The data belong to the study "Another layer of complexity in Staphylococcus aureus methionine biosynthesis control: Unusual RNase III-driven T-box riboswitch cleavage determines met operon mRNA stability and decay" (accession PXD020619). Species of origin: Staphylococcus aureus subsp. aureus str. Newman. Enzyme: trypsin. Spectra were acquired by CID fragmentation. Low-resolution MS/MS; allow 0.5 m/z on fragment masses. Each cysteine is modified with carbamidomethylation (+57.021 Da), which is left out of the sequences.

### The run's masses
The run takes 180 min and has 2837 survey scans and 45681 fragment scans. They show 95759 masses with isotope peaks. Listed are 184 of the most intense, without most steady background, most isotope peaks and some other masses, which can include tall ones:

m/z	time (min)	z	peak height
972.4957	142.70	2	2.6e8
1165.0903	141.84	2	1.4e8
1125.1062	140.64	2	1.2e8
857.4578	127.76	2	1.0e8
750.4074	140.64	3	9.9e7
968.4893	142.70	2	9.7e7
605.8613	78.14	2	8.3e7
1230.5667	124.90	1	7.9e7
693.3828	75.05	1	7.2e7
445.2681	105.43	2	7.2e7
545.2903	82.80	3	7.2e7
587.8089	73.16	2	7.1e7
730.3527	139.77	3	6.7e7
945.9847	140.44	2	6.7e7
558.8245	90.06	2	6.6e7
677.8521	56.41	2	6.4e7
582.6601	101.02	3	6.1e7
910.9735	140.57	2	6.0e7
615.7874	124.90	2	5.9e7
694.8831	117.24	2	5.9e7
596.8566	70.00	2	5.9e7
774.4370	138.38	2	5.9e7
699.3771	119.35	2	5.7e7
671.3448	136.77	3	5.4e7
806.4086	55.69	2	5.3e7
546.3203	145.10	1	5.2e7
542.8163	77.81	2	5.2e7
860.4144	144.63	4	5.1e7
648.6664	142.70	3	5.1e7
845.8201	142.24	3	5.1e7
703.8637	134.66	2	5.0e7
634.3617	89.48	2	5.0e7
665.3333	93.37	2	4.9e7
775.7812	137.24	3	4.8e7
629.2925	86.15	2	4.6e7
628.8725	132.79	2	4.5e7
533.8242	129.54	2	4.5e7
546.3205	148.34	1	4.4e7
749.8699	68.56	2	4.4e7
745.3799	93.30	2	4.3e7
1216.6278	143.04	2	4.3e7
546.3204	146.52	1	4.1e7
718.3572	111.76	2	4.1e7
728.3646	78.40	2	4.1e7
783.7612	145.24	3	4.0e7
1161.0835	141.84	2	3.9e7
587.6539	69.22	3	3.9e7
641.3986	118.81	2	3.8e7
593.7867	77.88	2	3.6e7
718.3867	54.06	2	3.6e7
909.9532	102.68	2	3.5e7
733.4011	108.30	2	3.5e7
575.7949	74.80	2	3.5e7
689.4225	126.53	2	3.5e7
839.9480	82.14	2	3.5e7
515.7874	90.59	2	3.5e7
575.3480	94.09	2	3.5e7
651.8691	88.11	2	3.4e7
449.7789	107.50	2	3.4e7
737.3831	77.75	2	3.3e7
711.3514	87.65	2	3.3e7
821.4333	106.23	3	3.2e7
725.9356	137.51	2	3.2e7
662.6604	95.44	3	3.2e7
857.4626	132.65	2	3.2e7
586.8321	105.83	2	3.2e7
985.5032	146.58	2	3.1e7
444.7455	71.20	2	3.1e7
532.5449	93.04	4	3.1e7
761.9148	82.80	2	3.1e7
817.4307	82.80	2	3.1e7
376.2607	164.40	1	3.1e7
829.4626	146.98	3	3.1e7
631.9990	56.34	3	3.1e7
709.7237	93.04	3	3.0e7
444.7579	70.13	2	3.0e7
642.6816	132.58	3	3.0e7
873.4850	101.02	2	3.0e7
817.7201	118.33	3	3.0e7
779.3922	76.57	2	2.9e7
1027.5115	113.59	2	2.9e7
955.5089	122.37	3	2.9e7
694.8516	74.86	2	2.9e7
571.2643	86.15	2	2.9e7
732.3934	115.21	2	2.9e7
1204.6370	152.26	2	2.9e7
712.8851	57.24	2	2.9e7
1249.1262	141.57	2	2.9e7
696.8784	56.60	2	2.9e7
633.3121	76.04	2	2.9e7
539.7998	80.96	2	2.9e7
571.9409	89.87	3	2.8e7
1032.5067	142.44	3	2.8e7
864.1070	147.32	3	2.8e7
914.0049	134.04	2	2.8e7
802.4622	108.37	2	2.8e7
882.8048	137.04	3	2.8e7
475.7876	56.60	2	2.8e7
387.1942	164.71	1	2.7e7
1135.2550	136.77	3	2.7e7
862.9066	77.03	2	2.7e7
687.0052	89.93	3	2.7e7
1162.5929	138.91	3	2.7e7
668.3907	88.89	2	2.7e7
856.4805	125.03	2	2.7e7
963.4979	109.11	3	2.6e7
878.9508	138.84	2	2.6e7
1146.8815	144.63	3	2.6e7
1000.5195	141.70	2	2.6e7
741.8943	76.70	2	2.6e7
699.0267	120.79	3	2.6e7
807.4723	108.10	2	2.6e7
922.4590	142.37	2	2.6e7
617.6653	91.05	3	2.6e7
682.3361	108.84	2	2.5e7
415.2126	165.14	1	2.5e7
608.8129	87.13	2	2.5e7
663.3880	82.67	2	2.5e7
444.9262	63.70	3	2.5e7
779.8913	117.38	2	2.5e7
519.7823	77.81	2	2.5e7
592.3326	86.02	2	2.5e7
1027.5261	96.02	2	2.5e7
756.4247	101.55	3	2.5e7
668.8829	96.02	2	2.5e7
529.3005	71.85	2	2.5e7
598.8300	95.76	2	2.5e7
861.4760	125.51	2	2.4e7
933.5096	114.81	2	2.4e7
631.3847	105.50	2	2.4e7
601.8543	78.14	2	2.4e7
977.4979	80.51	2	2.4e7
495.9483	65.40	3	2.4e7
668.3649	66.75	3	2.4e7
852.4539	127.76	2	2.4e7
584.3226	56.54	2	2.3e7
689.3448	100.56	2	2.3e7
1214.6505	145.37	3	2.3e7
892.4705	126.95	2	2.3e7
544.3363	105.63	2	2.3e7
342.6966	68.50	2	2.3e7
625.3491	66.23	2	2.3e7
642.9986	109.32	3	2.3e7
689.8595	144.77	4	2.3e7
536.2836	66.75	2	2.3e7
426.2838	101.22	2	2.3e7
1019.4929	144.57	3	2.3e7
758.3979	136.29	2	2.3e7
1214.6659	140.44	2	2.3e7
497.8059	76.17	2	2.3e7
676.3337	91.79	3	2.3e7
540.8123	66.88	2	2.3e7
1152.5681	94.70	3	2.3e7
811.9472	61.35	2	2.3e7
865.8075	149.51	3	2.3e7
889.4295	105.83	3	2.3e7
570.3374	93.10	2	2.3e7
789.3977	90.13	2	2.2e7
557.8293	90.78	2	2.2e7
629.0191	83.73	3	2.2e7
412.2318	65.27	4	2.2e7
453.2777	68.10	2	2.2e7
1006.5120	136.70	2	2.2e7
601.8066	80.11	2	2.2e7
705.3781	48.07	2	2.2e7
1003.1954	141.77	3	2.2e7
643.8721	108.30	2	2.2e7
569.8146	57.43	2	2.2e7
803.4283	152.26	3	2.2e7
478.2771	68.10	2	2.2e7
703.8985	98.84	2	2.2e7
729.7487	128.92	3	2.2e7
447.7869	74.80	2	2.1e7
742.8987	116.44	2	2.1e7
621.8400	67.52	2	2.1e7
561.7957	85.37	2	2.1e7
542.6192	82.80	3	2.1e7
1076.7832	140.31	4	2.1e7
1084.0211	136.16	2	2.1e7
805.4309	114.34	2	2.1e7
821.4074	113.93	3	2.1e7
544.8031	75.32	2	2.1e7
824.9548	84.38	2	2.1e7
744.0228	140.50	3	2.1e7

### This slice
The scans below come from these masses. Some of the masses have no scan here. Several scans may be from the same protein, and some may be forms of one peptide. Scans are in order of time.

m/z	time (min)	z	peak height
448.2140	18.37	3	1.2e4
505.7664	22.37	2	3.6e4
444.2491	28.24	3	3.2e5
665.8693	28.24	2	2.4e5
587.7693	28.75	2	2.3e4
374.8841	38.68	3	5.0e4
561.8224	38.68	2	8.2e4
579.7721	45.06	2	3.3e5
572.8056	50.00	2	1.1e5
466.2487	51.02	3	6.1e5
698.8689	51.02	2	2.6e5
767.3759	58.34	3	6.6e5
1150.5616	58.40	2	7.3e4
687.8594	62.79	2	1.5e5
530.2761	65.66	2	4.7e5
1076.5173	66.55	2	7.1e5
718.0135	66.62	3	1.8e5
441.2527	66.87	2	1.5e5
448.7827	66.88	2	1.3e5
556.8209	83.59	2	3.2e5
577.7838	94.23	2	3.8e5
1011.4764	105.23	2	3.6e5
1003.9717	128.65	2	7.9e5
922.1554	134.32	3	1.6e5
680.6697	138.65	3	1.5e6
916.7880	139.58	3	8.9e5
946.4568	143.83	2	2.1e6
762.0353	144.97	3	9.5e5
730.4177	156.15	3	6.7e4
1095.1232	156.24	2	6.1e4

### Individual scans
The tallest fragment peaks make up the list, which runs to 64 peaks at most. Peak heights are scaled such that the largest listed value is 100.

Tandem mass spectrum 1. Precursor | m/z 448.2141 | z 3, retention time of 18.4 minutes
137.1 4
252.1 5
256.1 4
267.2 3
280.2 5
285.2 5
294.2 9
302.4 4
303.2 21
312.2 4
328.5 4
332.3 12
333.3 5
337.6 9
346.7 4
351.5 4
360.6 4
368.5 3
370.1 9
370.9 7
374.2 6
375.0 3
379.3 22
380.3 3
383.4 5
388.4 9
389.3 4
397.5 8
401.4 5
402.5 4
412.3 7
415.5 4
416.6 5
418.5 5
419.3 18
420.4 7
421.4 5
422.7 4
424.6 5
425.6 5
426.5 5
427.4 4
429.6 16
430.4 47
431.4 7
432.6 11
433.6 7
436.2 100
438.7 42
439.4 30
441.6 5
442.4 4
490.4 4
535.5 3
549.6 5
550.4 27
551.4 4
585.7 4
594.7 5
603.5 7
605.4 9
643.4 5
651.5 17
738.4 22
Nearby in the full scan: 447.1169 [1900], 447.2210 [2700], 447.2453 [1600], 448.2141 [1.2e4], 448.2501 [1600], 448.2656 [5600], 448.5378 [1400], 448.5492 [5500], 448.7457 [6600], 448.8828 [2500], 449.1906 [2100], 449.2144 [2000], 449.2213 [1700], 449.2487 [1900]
Assigned peaks: 294.2 b5-H2O^2+, 303.2 b5^2+, 346.7 b6^2+, 370.1 y6^2+, 388.4 b7-H2O^2+, 419.3 y3, 420.4 y3 isotope, 490.4 b4, 550.4 y4, 551.4 y4 isotope, 605.4 b5, 651.5 y5, 738.4 y6
Best match: HK[+8.0142]DTDSTMYTK[+8.0142]
Match probability: 0.99

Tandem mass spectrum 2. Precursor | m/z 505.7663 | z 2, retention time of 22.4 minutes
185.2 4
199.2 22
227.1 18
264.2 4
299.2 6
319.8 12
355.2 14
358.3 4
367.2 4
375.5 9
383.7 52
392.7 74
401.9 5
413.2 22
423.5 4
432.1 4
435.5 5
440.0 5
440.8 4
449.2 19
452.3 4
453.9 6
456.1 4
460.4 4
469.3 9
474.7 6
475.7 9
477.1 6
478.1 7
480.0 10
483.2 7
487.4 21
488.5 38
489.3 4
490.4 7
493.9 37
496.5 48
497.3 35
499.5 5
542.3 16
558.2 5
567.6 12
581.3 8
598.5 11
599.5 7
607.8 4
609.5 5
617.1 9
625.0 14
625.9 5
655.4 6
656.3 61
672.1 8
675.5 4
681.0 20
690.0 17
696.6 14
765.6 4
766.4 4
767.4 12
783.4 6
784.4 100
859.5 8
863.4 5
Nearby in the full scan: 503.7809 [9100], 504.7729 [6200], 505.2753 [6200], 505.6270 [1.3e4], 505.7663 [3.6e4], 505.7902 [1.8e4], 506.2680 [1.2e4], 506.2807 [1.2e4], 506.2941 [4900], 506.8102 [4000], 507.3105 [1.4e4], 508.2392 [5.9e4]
Assigned peaks: 185.2 y1, 199.2 a2, 227.1 b2, 299.2 y2, 319.8 y5-H2O^2+, 355.2 b3, 383.7 y6-H2O^2+, 392.7 y6^2+, 413.2 y3, 449.2 y7^2+, 452.3 b4-NH3, 469.3 b4, 496.5 p-H2O^2+, 542.3 y4, 581.3 b5-NH3, 598.5 b5, 656.3 y5, 766.4 y6-H2O, 767.4 y6-NH3, 784.4 y6
Best match: LLQNENNR[+10.0083]
Match probability: 0.99

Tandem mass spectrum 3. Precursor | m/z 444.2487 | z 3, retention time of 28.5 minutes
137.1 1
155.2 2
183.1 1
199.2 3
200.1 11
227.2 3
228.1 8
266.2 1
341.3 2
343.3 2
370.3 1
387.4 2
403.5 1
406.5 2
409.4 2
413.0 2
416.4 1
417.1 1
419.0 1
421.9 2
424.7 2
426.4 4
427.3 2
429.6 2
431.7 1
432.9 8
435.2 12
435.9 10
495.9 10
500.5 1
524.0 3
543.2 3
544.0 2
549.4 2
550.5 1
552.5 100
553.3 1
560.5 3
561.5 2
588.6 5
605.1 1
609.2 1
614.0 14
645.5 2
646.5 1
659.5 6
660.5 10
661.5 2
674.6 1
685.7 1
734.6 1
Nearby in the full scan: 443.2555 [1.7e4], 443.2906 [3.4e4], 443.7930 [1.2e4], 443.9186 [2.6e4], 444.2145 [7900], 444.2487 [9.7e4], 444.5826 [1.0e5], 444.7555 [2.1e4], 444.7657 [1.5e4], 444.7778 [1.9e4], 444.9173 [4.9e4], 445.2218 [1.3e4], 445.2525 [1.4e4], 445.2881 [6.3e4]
Assigned peaks: 200.1 a2, 227.2 y5^2+, 228.1 b2, 435.2 y5-H2O, 495.9 y10^2+, 552.5 y11^2+
Best match: NIINHSQAGAVAK[+8.0142]
Match probability: 0.99

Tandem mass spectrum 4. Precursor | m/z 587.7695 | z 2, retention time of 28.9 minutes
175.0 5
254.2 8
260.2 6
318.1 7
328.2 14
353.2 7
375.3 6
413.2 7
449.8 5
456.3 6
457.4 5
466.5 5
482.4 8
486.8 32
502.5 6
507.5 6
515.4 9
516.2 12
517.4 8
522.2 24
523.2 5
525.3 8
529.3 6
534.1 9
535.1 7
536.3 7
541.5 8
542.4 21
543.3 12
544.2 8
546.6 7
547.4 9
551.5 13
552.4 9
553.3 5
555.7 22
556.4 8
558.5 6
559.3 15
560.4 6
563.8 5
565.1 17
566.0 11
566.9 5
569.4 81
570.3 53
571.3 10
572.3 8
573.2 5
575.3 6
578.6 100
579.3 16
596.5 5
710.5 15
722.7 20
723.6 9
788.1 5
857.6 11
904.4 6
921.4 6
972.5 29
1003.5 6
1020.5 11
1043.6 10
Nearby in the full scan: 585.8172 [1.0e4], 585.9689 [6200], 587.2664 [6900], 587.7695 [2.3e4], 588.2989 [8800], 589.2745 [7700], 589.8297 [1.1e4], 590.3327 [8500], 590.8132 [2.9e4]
Assigned peaks: 254.2 y2, 318.1 b3, 353.2 y3, 482.4 y4, 486.8 y8^2+, 578.6 p-H2O^2+, 579.3 b5, 596.5 y5, 710.5 y6, 857.6 y7, 904.4 b8-NH3, 921.4 b8, 972.5 y8, 1003.5 b9-NH3, 1020.5 b9, 1043.6 y9
Best match: MADM[+15.9949]NNEVVK[+8.0142]
Match probability: 0.99

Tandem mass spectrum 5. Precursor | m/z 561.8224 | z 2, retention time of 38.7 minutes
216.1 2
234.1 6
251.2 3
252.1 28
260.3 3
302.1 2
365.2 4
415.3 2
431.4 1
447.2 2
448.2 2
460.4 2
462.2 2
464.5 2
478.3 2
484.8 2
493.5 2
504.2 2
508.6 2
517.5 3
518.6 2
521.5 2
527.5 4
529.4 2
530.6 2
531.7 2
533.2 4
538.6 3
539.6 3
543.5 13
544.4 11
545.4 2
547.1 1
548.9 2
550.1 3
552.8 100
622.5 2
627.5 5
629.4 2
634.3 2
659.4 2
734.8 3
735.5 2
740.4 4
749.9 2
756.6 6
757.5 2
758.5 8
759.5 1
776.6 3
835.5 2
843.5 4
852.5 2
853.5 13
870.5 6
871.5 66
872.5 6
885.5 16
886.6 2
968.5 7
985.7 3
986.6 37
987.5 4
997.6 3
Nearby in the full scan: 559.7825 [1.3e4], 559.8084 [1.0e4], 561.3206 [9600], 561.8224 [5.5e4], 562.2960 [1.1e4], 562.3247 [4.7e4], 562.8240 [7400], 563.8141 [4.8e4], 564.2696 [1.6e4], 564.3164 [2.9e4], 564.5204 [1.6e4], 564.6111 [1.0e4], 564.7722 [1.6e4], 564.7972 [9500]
Assigned peaks: 234.1 y2-H2O, 252.1 y2, 365.2 y3, 478.3 b4-H2O, 552.8 p-H2O^2+, 627.5 y5, 659.4 b5, 740.4 b6-H2O, 756.6 y6, 757.5 y6 isotope, 758.5 b6, 759.5 b6 isotope, 843.5 a7, 853.5 b7-H2O, 871.5 b7, 872.5 b7 isotope, 885.5 y7, 886.6 y7 isotope, 986.6 y8, 987.5 y8 isotope
Best match: K[+8.0142]TEEYVIPK[+8.0142]
Match probability: 0.99

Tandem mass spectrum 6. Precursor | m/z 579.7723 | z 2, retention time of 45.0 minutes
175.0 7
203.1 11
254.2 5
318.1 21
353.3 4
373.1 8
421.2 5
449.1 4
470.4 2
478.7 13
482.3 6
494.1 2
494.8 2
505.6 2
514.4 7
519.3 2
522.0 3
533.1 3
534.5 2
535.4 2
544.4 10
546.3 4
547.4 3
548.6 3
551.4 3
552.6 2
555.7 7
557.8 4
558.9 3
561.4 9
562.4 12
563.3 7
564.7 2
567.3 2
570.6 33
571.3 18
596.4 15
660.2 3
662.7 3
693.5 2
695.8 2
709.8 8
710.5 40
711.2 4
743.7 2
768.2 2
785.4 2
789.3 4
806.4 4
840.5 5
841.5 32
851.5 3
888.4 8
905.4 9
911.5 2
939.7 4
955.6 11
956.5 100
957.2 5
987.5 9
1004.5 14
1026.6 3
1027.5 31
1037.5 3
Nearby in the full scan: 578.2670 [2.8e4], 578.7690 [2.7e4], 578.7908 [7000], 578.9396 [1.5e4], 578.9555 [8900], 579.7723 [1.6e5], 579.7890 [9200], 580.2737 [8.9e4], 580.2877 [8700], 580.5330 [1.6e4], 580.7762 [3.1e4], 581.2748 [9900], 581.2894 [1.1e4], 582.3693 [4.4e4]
Against scan 4, the neutral mass is about 15.99 Da lighter. The peaks in common include that scan's b3, y2, y3, y4, y5 and y6. Shifted by that mass, divided by the ion's charge: scan 4's b8 to 905.4, b9 to 1004.5, y7 to 841.5, y8 to 956.5, y8^2+ to 478.7.
Assigned peaks: 175.0 a2, 203.1 b2, 254.2 y2, 318.1 b3, 353.3 y3, 449.1 b4, 478.7 y8^2+, 482.3 y4, 546.3 b5-NH3, 570.6 p-H2O^2+, 596.4 y5, 660.2 b6-NH3, 710.5 y6, 789.3 b7-NH3, 806.4 b7, 841.5 y7, 888.4 b8-NH3, 905.4 b8, 956.5 y8, 987.5 b9-NH3, 1004.5 b9, 1027.5 y9
Best match: MADMNNEVVK[+8.0142]
Match probability: 0.99

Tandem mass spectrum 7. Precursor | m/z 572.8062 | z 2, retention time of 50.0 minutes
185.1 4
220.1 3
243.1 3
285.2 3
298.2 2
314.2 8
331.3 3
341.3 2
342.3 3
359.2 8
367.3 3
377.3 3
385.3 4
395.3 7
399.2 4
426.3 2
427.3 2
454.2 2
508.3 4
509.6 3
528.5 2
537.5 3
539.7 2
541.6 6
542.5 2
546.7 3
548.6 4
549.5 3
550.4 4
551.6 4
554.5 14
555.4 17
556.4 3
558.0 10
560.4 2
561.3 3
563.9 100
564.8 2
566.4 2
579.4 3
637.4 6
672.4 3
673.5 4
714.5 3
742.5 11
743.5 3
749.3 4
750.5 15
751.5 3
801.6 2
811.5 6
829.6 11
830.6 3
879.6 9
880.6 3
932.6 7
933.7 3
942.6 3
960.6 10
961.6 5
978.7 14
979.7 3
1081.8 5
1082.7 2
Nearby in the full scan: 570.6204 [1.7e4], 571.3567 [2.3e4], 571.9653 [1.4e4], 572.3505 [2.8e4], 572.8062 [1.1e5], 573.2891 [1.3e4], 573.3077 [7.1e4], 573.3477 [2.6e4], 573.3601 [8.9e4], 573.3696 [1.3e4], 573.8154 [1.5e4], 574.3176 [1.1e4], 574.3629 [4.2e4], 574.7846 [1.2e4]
Assigned peaks: 185.1 y1, 298.2 y2-H2O, 367.3 a3, 377.3 b3-H2O, 385.3 y3-H2O, 395.3 b3, 508.3 b4, 563.9 p-H2O^2+, 566.4 y4, 579.4 b5, 637.4 y5, 714.5 a6, 742.5 b6, 743.5 b6 isotope, 750.5 y6, 751.5 y6 isotope, 811.5 b7-H2O, 829.6 b7, 830.6 b7 isotope, 879.6 y7, 880.6 y7 isotope, 932.6 a8, 942.6 b8-H2O, 960.6 b8, 978.7 y8, 979.7 y8 isotope
Best match: R[+10.0083]VEIAYSMR[+10.0083]
Match probability: 0.99

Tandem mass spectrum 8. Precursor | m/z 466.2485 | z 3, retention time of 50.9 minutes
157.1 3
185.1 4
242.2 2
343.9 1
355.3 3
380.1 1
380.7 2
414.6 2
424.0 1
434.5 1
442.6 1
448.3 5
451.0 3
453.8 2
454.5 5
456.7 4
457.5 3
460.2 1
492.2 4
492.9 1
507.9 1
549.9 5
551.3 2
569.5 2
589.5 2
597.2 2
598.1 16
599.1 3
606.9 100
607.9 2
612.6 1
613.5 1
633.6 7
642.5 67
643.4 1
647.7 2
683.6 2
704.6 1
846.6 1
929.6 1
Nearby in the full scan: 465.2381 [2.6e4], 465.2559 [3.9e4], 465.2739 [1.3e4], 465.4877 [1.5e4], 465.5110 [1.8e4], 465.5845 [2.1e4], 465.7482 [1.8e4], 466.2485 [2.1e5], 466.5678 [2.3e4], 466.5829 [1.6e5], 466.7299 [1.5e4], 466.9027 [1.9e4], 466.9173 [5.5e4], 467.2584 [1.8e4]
Assigned peaks: 185.1 b2, 355.3 y3, 492.2 y8^2+, 549.9 y9^2+, 569.5 y5, 598.1 y10-H2O^2+, 606.9 y10^2+, 633.6 y11-H2O^2+, 642.5 y11^2+, 683.6 y6
Best match: LANDHYNTLISK[+8.0142]
Match probability: 0.99

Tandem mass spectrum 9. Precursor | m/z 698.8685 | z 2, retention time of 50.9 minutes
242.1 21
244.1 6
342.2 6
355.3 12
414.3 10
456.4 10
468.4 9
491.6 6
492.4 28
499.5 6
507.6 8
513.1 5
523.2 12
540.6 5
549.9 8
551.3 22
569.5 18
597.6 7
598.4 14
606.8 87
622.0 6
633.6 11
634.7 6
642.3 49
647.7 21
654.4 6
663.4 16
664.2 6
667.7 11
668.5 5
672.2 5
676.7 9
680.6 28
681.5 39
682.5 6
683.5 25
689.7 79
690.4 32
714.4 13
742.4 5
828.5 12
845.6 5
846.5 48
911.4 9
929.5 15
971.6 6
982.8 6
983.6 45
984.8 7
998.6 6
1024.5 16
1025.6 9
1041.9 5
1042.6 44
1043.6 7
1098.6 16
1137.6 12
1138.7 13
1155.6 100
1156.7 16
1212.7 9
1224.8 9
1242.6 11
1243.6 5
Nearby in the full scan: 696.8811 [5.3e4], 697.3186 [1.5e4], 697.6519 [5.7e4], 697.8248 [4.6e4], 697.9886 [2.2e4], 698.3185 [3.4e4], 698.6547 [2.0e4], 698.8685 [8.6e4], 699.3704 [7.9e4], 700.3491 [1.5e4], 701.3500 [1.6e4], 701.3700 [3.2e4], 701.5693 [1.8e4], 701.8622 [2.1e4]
The same neutral mass as scan 8, at another charge and at about the same time. Shared peaks include that scan's y3, y5, y6, y8^2+, y9^2+, y10^2+ and y11^2+.
Assigned peaks: 242.1 y2, 342.2 y6^2+, 355.3 y3, 414.3 b4, 468.4 y4, 492.4 y8^2+, 549.9 y9^2+, 551.3 b5, 569.5 y5, 606.8 y10^2+, 642.3 y11^2+, 683.5 y6, 689.7 p-H2O^2+, 714.4 b6, 828.5 b7 or y7-H2O, 846.5 y7, 911.4 b8-H2O, 929.5 b8, 983.6 y8, 984.8 y8 isotope, 1024.5 b9-H2O, 1025.6 b9-H2O isotope, 1042.6 b9, 1043.6 b9 isotope, 1098.6 y9, 1137.6 b10-H2O, 1138.7 b10-NH3, 1155.6 b10, 1156.7 b10 isotope, 1212.7 y10, 1242.6 b11, 1243.6 b11 isotope
Best match: LANDHYNTLISK[+8.0142]
Match probability: 0.99

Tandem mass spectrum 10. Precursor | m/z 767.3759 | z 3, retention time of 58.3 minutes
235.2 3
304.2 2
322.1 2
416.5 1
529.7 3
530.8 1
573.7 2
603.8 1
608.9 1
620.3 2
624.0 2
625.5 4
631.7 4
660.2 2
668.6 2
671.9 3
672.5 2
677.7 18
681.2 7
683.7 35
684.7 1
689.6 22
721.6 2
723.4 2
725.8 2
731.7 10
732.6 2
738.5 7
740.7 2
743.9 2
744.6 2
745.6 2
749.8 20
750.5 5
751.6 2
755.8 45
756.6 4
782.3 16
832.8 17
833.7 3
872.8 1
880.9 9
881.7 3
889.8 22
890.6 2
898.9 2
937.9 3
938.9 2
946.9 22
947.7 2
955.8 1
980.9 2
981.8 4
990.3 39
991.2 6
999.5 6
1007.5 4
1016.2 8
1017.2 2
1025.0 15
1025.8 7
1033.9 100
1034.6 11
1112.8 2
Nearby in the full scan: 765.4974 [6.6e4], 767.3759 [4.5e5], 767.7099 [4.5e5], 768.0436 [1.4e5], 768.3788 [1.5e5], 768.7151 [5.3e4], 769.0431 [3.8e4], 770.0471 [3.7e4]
Assigned peaks: 235.2 b2, 304.2 b3-H2O, 573.7 y10^2+, 624.0 y11^2+, 683.7 y19-H2O^3+ or y19-NH3^3+, 689.6 y19^3+, 731.7 y13^2+, 782.3 y14^2+, 832.8 y15^2+, 880.9 y16-H2O^2+ or y16-NH3^2+, 889.8 y16^2+, 946.9 y17^2+, 990.3 y18^2+, 999.5 b19^2+, 1025.0 y19-NH3^2+ or y19-H2O^2+, 1033.9 y19^2+
Best match: SFSSNNTTTNTSSNNVDILKR
Match probability: 0.99

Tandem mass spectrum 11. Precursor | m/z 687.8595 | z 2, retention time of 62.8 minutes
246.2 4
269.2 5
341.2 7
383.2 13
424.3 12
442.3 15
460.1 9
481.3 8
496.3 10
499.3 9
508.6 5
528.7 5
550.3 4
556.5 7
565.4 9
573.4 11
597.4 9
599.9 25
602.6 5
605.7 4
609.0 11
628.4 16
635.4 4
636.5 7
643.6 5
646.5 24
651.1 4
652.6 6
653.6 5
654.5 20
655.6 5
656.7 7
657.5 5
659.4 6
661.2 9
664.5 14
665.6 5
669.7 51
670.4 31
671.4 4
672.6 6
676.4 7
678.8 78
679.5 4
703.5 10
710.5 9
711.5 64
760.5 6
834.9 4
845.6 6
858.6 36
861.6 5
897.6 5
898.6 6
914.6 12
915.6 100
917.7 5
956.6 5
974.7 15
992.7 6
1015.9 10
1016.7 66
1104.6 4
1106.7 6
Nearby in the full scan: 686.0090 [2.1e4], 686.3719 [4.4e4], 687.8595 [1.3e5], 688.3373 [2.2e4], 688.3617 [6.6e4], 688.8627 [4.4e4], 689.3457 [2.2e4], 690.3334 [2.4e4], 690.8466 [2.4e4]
Assigned peaks: 246.2 b3, 269.2 y2, 383.2 y3, 442.3 b5-H2O, 496.3 y4, 499.3 b6-H2O, 565.4 y11^2+, 597.4 y5, 599.9 y12-H2O^2+, 609.0 y12^2+, 654.5 y6, 655.6 y6 isotope, 664.5 b7, 665.6 b7 isotope, 678.8 p-H2O^2+, 703.5 b8-H2O, 711.5 y7, 760.5 b9-H2O, 858.6 y8, 861.6 b10-H2O, 897.6 y9-H2O, 915.6 y9, 992.7 b11, 1016.7 y10, 1106.7 b12
Best match: TGSLTGFGGTINNK[+8.0142]
Match probability: 0.99

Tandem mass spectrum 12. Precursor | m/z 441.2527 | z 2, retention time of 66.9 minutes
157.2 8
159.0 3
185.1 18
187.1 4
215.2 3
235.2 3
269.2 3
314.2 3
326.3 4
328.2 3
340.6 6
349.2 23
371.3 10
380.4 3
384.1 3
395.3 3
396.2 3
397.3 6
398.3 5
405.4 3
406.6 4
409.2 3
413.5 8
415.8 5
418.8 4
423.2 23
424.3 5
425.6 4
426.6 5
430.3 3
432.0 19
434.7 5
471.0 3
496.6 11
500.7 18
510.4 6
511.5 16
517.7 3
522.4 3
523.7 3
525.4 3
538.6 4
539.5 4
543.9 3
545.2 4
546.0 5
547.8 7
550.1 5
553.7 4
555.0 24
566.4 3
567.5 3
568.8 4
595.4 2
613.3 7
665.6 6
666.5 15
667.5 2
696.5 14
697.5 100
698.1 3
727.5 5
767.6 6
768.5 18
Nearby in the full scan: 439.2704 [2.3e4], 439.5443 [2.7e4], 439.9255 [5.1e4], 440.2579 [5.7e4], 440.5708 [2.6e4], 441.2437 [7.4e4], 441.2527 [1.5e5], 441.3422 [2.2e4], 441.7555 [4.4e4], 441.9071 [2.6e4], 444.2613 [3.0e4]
Assigned peaks: 157.2 a2, 185.1 b2, 269.2 y3, 349.2 y6^2+, 371.3 b3, 380.4 y4-H2O, 511.5 y5, 595.4 b5-H2O, 613.3 b5, 697.5 y6, 727.5 b7, 768.5 y7
Best match: IAWIEGGK[+8.0142]
Match probability: 0.99

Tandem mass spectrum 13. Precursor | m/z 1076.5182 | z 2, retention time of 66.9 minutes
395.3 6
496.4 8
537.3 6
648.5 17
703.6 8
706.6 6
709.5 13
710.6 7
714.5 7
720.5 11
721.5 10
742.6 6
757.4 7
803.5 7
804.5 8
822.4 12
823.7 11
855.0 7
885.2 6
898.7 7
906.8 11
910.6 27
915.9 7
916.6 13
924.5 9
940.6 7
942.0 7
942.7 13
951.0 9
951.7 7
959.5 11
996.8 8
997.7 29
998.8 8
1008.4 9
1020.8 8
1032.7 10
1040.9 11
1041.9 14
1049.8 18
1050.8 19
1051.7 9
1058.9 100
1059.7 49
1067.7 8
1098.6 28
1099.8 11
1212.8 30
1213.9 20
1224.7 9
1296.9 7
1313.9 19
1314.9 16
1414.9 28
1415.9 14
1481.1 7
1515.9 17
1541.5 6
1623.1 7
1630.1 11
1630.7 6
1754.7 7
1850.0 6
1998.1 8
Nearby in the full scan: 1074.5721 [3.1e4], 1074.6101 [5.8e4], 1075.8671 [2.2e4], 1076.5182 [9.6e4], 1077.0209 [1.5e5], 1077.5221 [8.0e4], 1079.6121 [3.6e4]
Assigned peaks: 496.4 y4, 648.5 y12-H2O^2+, 709.5 y6, 710.6 y6 isotope, 720.5 b7-H2O, 822.4 b8-NH3, 823.7 y7, 910.6 y8, 940.6 b9, 959.5 y18^2+, 997.7 y9, 998.8 y9 isotope, 1067.7 p-H2O^2+, 1098.6 y10, 1099.8 y10 isotope, 1212.8 y11, 1213.9 y11 isotope, 1224.7 b12-H2O, 1296.9 y12-NH3, 1313.9 y12, 1314.9 y12 isotope, 1414.9 y13, 1415.9 y13 isotope, 1515.9 y14, 1630.1 y15, 1754.7 b17-NH3, 1998.1 b19
Best match: SFSSNNTTTNTSSNNVDILK[+8.0142]
Match probability: 0.99

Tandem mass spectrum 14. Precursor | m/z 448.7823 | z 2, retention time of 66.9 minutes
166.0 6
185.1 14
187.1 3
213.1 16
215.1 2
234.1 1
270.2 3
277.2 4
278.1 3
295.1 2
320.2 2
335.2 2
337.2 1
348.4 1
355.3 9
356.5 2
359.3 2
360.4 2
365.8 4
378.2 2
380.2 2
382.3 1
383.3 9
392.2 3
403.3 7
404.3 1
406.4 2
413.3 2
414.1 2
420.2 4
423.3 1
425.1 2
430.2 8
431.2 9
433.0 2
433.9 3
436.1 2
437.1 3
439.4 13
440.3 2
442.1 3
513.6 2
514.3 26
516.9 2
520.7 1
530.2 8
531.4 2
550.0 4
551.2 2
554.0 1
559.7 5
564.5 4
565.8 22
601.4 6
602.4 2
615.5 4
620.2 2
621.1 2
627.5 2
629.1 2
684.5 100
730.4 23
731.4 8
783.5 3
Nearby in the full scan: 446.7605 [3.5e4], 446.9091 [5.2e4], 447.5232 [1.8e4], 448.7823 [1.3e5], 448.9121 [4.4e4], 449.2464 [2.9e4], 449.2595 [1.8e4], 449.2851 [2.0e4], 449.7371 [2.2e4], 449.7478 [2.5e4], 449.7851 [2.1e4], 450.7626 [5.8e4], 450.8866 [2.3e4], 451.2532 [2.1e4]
Assigned peaks: 185.1 y1 or a2, 213.1 b2, 270.2 b3, 627.5 y4, 684.5 y5, 783.5 y6
Best match: IVGR[+10.0083]LYR[+10.0083]
Match probability: 0.95

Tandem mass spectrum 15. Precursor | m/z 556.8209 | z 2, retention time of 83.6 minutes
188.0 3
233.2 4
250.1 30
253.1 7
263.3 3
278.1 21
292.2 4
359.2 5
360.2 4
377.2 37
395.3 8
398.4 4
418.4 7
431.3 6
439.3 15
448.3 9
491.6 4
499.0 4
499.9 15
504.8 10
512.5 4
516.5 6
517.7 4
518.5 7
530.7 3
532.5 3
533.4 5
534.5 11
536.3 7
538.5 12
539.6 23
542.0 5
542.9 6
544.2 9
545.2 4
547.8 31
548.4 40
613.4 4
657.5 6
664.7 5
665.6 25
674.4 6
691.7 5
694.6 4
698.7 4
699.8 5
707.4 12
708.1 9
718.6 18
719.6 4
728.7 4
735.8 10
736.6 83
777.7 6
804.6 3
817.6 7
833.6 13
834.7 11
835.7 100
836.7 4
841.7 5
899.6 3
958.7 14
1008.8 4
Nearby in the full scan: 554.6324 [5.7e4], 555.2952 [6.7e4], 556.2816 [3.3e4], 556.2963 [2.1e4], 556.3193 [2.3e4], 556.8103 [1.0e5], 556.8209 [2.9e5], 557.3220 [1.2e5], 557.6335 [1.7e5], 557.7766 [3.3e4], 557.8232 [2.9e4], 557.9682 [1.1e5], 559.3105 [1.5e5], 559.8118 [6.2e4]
Assigned peaks: 250.1 a2, 278.1 b2, 292.2 y2, 359.2 b3-H2O, 377.2 b3, 418.4 y7^2+, 431.3 b4-NH3, 439.3 y3, 448.3 b4, 499.9 y8^2+, 533.4 a5, 547.8 p-H2O^2+, 657.5 b6-NH3, 665.6 y5, 736.6 y6, 804.6 b7-NH3, 817.6 y7-H2O, 835.7 y7, 836.7 y7 isotope, 958.7 b8
Best match: NYVALLFHK[+8.0142]
Match probability: 0.99

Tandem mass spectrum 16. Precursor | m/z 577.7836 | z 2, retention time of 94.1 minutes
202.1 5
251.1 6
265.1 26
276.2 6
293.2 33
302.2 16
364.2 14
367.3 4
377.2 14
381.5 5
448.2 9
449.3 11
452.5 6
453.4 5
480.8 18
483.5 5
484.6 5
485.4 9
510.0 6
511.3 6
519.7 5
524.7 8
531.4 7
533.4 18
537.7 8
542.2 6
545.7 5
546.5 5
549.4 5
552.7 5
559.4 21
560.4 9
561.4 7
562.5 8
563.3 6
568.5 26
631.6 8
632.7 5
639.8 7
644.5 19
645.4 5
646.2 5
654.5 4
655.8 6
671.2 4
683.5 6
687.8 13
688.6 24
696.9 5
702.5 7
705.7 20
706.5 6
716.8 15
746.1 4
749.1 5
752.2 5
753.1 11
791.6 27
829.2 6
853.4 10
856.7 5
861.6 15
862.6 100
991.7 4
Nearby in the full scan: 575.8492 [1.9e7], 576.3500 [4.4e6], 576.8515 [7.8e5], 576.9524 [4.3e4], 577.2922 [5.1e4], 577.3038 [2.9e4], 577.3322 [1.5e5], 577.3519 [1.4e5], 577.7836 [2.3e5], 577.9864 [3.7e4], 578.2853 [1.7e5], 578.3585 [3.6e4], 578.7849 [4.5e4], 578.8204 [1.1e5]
Assigned peaks: 265.1 a2, 293.2 b2, 302.2 y2, 364.2 b3, 511.3 b4, 531.4 y4, 644.5 y5, 645.4 y5 isotope, 791.6 y6, 853.4 b7, 862.6 y7, 991.7 y8
Best match: YEAFLNDFK[+8.0142]
Match probability: 0.99

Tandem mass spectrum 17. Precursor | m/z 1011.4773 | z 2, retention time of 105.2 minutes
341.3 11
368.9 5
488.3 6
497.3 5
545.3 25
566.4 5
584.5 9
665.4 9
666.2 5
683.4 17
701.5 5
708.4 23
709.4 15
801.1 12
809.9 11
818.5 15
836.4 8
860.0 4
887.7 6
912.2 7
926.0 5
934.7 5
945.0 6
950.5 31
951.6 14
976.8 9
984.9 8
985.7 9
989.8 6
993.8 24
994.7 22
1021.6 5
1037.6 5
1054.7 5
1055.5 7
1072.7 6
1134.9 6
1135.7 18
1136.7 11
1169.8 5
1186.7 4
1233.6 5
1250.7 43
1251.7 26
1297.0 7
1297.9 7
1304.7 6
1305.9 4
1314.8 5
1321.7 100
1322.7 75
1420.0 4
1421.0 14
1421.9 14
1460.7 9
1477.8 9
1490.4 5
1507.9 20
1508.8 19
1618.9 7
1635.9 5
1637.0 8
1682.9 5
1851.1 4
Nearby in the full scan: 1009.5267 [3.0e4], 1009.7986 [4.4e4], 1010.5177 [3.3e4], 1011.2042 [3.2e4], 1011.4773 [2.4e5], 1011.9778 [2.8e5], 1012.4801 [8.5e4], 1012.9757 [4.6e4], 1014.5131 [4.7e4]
Assigned peaks: 341.3 y2, 488.3 y3, 497.3 b5-H2O, 545.3 y4, 584.5 b6-H2O, 683.4 b7-H2O, 701.5 b7, 708.4 y5, 818.5 y6-H2O or y14^2+, 836.4 y6, 887.7 b9, 950.5 y7, 951.6 y7 isotope, 1021.6 y8, 1054.7 b11-H2O, 1055.5 b11-NH3, 1072.7 b11, 1135.7 y9, 1136.7 y9 isotope, 1186.7 b12, 1233.6 y10-NH3, 1250.7 y10, 1251.7 y10 isotope, 1304.7 y11-NH3, 1305.9 y11-NH3 isotope, 1314.8 b13, 1321.7 y11, 1322.7 y11 isotope, 1460.7 b14-NH3, 1477.8 b14, 1507.9 y13, 1508.8 y13 isotope, 1618.9 y14-NH3, 1635.9 y14
Best match: EASVQSVADNANQYGFWK[+8.0142]
Match probability: 0.99

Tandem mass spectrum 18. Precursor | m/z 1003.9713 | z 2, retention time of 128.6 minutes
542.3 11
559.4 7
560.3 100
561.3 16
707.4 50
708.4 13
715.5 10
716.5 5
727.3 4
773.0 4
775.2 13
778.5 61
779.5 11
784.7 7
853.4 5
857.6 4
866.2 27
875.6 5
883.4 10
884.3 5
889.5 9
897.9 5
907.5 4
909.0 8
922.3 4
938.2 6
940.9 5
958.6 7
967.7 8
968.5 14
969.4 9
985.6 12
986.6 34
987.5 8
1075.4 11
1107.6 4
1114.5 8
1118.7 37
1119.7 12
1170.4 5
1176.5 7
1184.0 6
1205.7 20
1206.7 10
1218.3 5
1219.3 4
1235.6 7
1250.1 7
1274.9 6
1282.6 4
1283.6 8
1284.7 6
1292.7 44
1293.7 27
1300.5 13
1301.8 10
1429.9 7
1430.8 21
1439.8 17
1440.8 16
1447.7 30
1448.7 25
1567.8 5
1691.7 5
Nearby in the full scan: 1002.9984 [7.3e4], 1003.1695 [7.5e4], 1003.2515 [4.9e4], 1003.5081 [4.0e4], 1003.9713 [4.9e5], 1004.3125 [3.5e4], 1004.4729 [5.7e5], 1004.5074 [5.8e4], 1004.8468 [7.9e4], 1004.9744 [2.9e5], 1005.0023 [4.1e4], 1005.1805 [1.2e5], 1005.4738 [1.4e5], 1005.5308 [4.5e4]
Assigned peaks: 542.3 y4-H2O, 560.3 y4, 561.3 y4 isotope, 707.4 y5, 708.4 y5 isotope, 715.5 b5, 716.5 b5 isotope, 778.5 y6, 779.5 y6 isotope, 866.2 y14^2+, 889.5 b7 or y7-H2O, 907.5 y7, 985.6 b8-H2O, 986.6 b8-NH3 or y8-H2O, 1118.7 y9, 1119.7 y9 isotope, 1205.7 y10, 1206.7 y10 isotope, 1283.6 b11-NH3, 1284.7 b11-NH3 isotope, 1292.7 y11, 1293.7 y11 isotope, 1300.5 b11, 1429.9 b12-H2O, 1439.8 y12, 1440.8 y12 isotope, 1447.7 b12, 1448.7 b12 isotope, 1567.8 y13, 1691.7 b14
Best match: YIYQFSSNPEAFPFMR[+10.0083]
Match probability: 0.99

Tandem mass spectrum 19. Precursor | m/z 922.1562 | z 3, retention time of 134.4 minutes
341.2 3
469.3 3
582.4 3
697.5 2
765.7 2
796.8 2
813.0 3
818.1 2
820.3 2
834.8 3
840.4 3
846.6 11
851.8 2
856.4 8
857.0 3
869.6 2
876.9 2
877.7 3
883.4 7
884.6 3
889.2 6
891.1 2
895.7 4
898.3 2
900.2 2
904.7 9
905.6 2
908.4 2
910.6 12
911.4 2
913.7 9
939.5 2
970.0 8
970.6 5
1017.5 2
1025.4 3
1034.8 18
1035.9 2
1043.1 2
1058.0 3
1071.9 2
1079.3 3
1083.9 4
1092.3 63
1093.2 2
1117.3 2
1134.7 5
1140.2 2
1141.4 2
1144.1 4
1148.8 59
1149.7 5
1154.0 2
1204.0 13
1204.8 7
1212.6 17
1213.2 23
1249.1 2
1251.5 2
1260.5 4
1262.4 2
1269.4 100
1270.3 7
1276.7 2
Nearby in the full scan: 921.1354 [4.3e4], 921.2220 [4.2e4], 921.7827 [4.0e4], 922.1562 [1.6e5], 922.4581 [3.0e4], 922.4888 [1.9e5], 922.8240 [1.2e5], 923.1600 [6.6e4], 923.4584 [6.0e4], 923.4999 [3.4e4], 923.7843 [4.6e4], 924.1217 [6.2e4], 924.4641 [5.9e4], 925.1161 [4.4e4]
Assigned peaks: 341.2 b3, 469.3 b4, 582.4 b5, 697.5 b6, 813.0 y13^2+, 846.6 y21^3+, 856.4 y14^2+, 904.7 y15-H2O^2+, 913.7 y15^2+, 939.5 b8, 970.0 y16^2+, 1034.8 y17^2+, 1058.0 b18^2+, 1092.3 y18^2+, 1148.8 y19^2+, 1204.0 y20-H2O^2+ or y20-NH3^2+, 1212.6 y20^2+, 1269.4 y21^2+
Best match: VQLQLDELNSQLQELEAYR[+10.0083]IESK[+8.0142]
Match probability: 0.99

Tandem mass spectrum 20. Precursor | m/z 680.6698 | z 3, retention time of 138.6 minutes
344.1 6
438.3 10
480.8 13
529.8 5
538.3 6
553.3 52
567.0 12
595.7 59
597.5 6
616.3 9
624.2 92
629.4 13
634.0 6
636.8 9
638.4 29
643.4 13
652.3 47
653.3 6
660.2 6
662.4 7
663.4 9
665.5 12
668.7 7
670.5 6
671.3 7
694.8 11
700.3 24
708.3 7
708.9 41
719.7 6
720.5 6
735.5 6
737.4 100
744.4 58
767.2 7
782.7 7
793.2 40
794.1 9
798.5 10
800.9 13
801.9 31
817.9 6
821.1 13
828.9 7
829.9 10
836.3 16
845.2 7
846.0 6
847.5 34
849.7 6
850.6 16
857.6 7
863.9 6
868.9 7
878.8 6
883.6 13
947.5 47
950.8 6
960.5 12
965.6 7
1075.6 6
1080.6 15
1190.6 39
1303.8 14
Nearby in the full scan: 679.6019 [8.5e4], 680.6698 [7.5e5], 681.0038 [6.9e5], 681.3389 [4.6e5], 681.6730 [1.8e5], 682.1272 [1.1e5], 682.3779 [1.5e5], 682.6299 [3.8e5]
Assigned peaks: 438.3 y3, 480.8 b8^2+, 538.3 b9^2+, 553.3 y4, 595.7 b10^2+, 597.5 y10^2+, 624.2 y5, 629.4 b5, 643.4 b11-H2O^2+, 652.3 b11^2+, 700.3 b6, 708.9 b12^2+, 720.5 y6-NH3, 735.5 b13-H2O^2+, 737.4 y6, 744.4 b13^2+, 793.2 b14-H2O^2+, 801.9 b14^2+, 847.5 b7, 850.6 y7, 868.9 y15-H2O^2+, 883.6 b15^2+, 947.5 b16^2+, 960.5 b8, 965.6 y8, 1075.6 b9, 1080.6 y9, 1190.6 b10, 1303.8 b11
Best match: REEVDAFLDDIIADYQK
Match probability: 0.99

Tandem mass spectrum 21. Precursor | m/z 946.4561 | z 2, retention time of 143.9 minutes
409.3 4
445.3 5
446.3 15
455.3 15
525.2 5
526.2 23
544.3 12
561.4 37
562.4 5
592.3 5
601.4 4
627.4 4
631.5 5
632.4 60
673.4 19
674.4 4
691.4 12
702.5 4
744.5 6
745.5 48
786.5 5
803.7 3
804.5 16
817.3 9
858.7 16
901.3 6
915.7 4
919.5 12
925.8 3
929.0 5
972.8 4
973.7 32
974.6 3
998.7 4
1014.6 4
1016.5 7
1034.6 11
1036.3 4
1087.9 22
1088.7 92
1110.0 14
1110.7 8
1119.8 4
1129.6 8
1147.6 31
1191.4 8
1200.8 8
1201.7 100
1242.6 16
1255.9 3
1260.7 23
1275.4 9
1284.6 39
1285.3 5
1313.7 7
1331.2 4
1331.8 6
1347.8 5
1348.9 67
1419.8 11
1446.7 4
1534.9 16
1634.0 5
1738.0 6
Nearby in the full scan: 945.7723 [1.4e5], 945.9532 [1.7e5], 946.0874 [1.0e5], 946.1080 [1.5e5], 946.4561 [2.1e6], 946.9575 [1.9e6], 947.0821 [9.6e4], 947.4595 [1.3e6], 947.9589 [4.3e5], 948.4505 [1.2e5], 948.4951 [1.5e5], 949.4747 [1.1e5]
Assigned peaks: 445.3 a4, 446.3 y3, 455.3 b4-H2O, 526.2 b5-H2O, 544.3 b5, 561.4 y4, 562.4 y4 isotope, 601.4 y10^2+, 632.4 y5, 673.4 b6-H2O, 691.4 b6, 745.5 y6, 786.5 b7-H2O, 804.5 b7, 858.7 y7, 919.5 b8, 973.7 y8, 974.6 y8 isotope, 1016.5 b9-H2O, 1034.6 b9, 1088.7 y9, 1129.6 b10-H2O, 1147.6 b10, 1201.7 y10, 1242.6 b11-H2O, 1260.7 b11, 1313.7 b12-H2O, 1348.9 y11, 1419.8 y12, 1446.7 b13, 1534.9 y13, 1634.0 y14, 1738.0 b15
Best match: EEVDAFLDDIIADYQK[+8.0142]
Match probability: 0.99

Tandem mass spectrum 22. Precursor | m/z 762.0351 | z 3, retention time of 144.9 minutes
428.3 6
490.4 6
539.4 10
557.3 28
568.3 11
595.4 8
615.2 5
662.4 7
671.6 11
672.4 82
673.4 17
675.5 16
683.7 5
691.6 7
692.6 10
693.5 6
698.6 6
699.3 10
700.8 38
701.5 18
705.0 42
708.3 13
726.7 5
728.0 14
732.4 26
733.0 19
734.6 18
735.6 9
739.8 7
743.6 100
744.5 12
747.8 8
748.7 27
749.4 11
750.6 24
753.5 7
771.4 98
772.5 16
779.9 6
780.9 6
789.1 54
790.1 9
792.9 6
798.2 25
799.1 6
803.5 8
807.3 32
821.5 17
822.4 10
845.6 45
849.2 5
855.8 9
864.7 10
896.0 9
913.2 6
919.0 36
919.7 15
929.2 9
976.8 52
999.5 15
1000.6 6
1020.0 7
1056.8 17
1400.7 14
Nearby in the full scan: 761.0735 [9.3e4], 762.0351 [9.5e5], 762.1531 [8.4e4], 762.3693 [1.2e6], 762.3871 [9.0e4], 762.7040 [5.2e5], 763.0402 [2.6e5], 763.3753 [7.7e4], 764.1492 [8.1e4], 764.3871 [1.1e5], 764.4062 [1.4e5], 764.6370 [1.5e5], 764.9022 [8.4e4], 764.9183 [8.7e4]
Assigned peaks: 428.3 y3, 539.4 y4-H2O, 557.3 y4, 568.3 y9^2+, 595.4 b5, 672.4 y5, 673.4 y5 isotope, 675.5 y11^2+, 700.8 b12^2+, 705.0 y17^3+, 708.3 b6, 732.4 y12^2+, 753.5 y6-H2O, 771.4 y6, 772.5 y6 isotope, 779.9 y13-H2O^2+, 789.1 y13^2+, 798.2 b14-H2O^2+, 803.5 b7-H2O, 807.3 b14^2+, 821.5 b7, 822.4 b7 isotope, 845.6 y14^2+, 864.7 b15^2+, 919.0 y15^2+, 929.2 b16^2+, 976.8 y16^2+, 999.5 y8, 1000.6 y8 isotope, 1056.8 y17^2+, 1400.7 b12
Best match: GDCDFLLNTLK[+8.0142]DIVDENER[+10.0083]
Match probability: 0.99

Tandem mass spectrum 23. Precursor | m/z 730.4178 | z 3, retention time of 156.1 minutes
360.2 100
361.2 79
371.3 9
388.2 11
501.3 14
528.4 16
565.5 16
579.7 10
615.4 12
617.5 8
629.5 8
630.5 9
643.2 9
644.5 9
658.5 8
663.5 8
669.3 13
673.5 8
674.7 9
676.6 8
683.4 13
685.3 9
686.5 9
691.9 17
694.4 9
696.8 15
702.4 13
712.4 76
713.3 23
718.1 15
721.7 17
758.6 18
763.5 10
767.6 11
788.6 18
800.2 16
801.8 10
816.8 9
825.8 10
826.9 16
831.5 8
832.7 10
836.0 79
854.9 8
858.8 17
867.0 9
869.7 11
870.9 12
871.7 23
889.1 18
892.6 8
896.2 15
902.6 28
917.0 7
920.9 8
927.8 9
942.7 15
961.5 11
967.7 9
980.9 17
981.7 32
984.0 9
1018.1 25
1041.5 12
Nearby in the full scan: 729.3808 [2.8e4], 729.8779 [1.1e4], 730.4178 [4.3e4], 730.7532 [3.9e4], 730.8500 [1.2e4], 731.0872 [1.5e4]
Assigned peaks: 501.3 b4-H2O, 528.4 y4, 629.5 y5, 630.5 y11^2+, 758.6 y6, 831.5 b16^2+, 836.0 y16^2+, 871.7 y7, 892.6 y17^2+, 902.6 a9, 942.7 y8, 961.5 b18^2+
Best match: ELYLPAAATFAVAIETFLIK[+8.0142]
Match probability: 0.90

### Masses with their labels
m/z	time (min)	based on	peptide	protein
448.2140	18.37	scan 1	HK[+8.0142]DTDSTMYTK[+8.0142]	Uncharacterized protein (A0A0H3K7G2)
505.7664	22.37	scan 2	LLQNENNR[+10.0083]	Uncharacterized protein (A0A0H3K673)
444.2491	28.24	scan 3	NIINHSQAGAVAK[+8.0142]	Uncharacterized protein (A0A0H3K7G2)
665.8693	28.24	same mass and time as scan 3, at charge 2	NIINHSQAGAVAK[+8.0142]	Uncharacterized protein (A0A0H3K7G2)
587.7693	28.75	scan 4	MADM[+15.9949]NNEVVK[+8.0142]	gpsB
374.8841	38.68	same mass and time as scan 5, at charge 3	K[+8.0142]TEEYVIPK[+8.0142]	Uncharacterized protein (A0A0H3KAA6)
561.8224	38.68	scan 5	K[+8.0142]TEEYVIPK[+8.0142]	Uncharacterized protein (A0A0H3KAA6)
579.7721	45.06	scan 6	MADMNNEVVK[+8.0142]	gpsB
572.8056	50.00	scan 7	R[+10.0083]VEIAYSMR[+10.0083]	Uncharacterized protein (A0A0H3K7G2)
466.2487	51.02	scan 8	LANDHYNTLISK[+8.0142]	Uncharacterized protein (A0A0H3K7G2)
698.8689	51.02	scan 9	LANDHYNTLISK[+8.0142]	Uncharacterized protein (A0A0H3K7G2)
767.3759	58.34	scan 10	SFSSNNTTTNTSSNNVDILKR	gpsB
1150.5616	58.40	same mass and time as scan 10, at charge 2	SFSSNNTTTNTSSNNVDILKR	gpsB
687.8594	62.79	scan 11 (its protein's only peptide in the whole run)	TGSLTGFGGTINNK[+8.0142]	Methylated-DNA--protein-cysteine methyltransferase (A0A0H3KF63) (rests on one peptide)
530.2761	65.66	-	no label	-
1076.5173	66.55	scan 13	SFSSNNTTTNTSSNNVDILK[+8.0142]	gpsB
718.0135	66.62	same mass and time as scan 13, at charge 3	SFSSNNTTTNTSSNNVDILK[+8.0142]	gpsB
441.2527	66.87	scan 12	IAWIEGGK[+8.0142]	tagH
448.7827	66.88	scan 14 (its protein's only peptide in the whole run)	IVGR[+10.0083]LYR[+10.0083]	Tn3 family transposase (A0A7Z1N8U1) (rests on one peptide)
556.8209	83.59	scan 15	NYVALLFHK[+8.0142]	Uncharacterized protein (A0A0H3KAA6)
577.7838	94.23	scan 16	YEAFLNDFK[+8.0142]	tagH
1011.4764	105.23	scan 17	EASVQSVADNANQYGFWK[+8.0142]	Uncharacterized protein (A0A0H3K673)
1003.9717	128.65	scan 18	YIYQFSSNPEAFPFMR[+10.0083]	Uncharacterized protein (A0A0H3K7G2)
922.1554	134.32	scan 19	VQLQLDELNSQLQELEAYR[+10.0083]IESK[+8.0142]	Uncharacterized protein (A0A0H3K673)
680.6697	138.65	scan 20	REEVDAFLDDIIADYQK	gpsB
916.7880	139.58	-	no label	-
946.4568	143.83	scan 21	EEVDAFLDDIIADYQK[+8.0142]	gpsB
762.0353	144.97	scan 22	GDCDFLLNTLK[+8.0142]DIVDENER[+10.0083]	Uncharacterized protein (A0A0H3K7G2)
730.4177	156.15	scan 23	ELYLPAAATFAVAIETFLIK[+8.0142]	Uncharacterized protein (A0A0H3K7G2)
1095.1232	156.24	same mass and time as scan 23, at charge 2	ELYLPAAATFAVAIETFLIK[+8.0142]	Uncharacterized protein (A0A0H3K7G2)

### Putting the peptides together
- Scans 1, 3, 7, 8, 9, 18, 22 and 23: 7 peptides of Uncharacterized protein (NWMN_0993, A0A0H3K7G2). These scans cover residues 26-41, 143-154, 201-220, 229-239 and 257-297 of its 310 residues.
- Scans 2, 17 and 19: 3 peptides of Uncharacterized protein (NWMN_0039, A0A0H3K673). These scans cover residues 457-464, 632-654 and 825-842 of its 1050 residues.
- Scans 4, 6, 10, 13, 20 and 21: 5 peptides of Cell cycle protein GpsB (gpsB, A6QGZ6). These scans cover residues 28-54 and 83-103 of its 114 residues.
- Scans 5 and 15: 2 peptides of Uncharacterized protein (NWMN_2348, A0A0H3KAA6). These scans cover residues 63-71 and 131-139 of its 199 residues.
- Scans 12 and 16: 2 peptides of Teichoic acids export ATP-binding protein TagH (tagH, Q9LC44). These scans cover residues 213-220 and 234-242 of its 264 residues.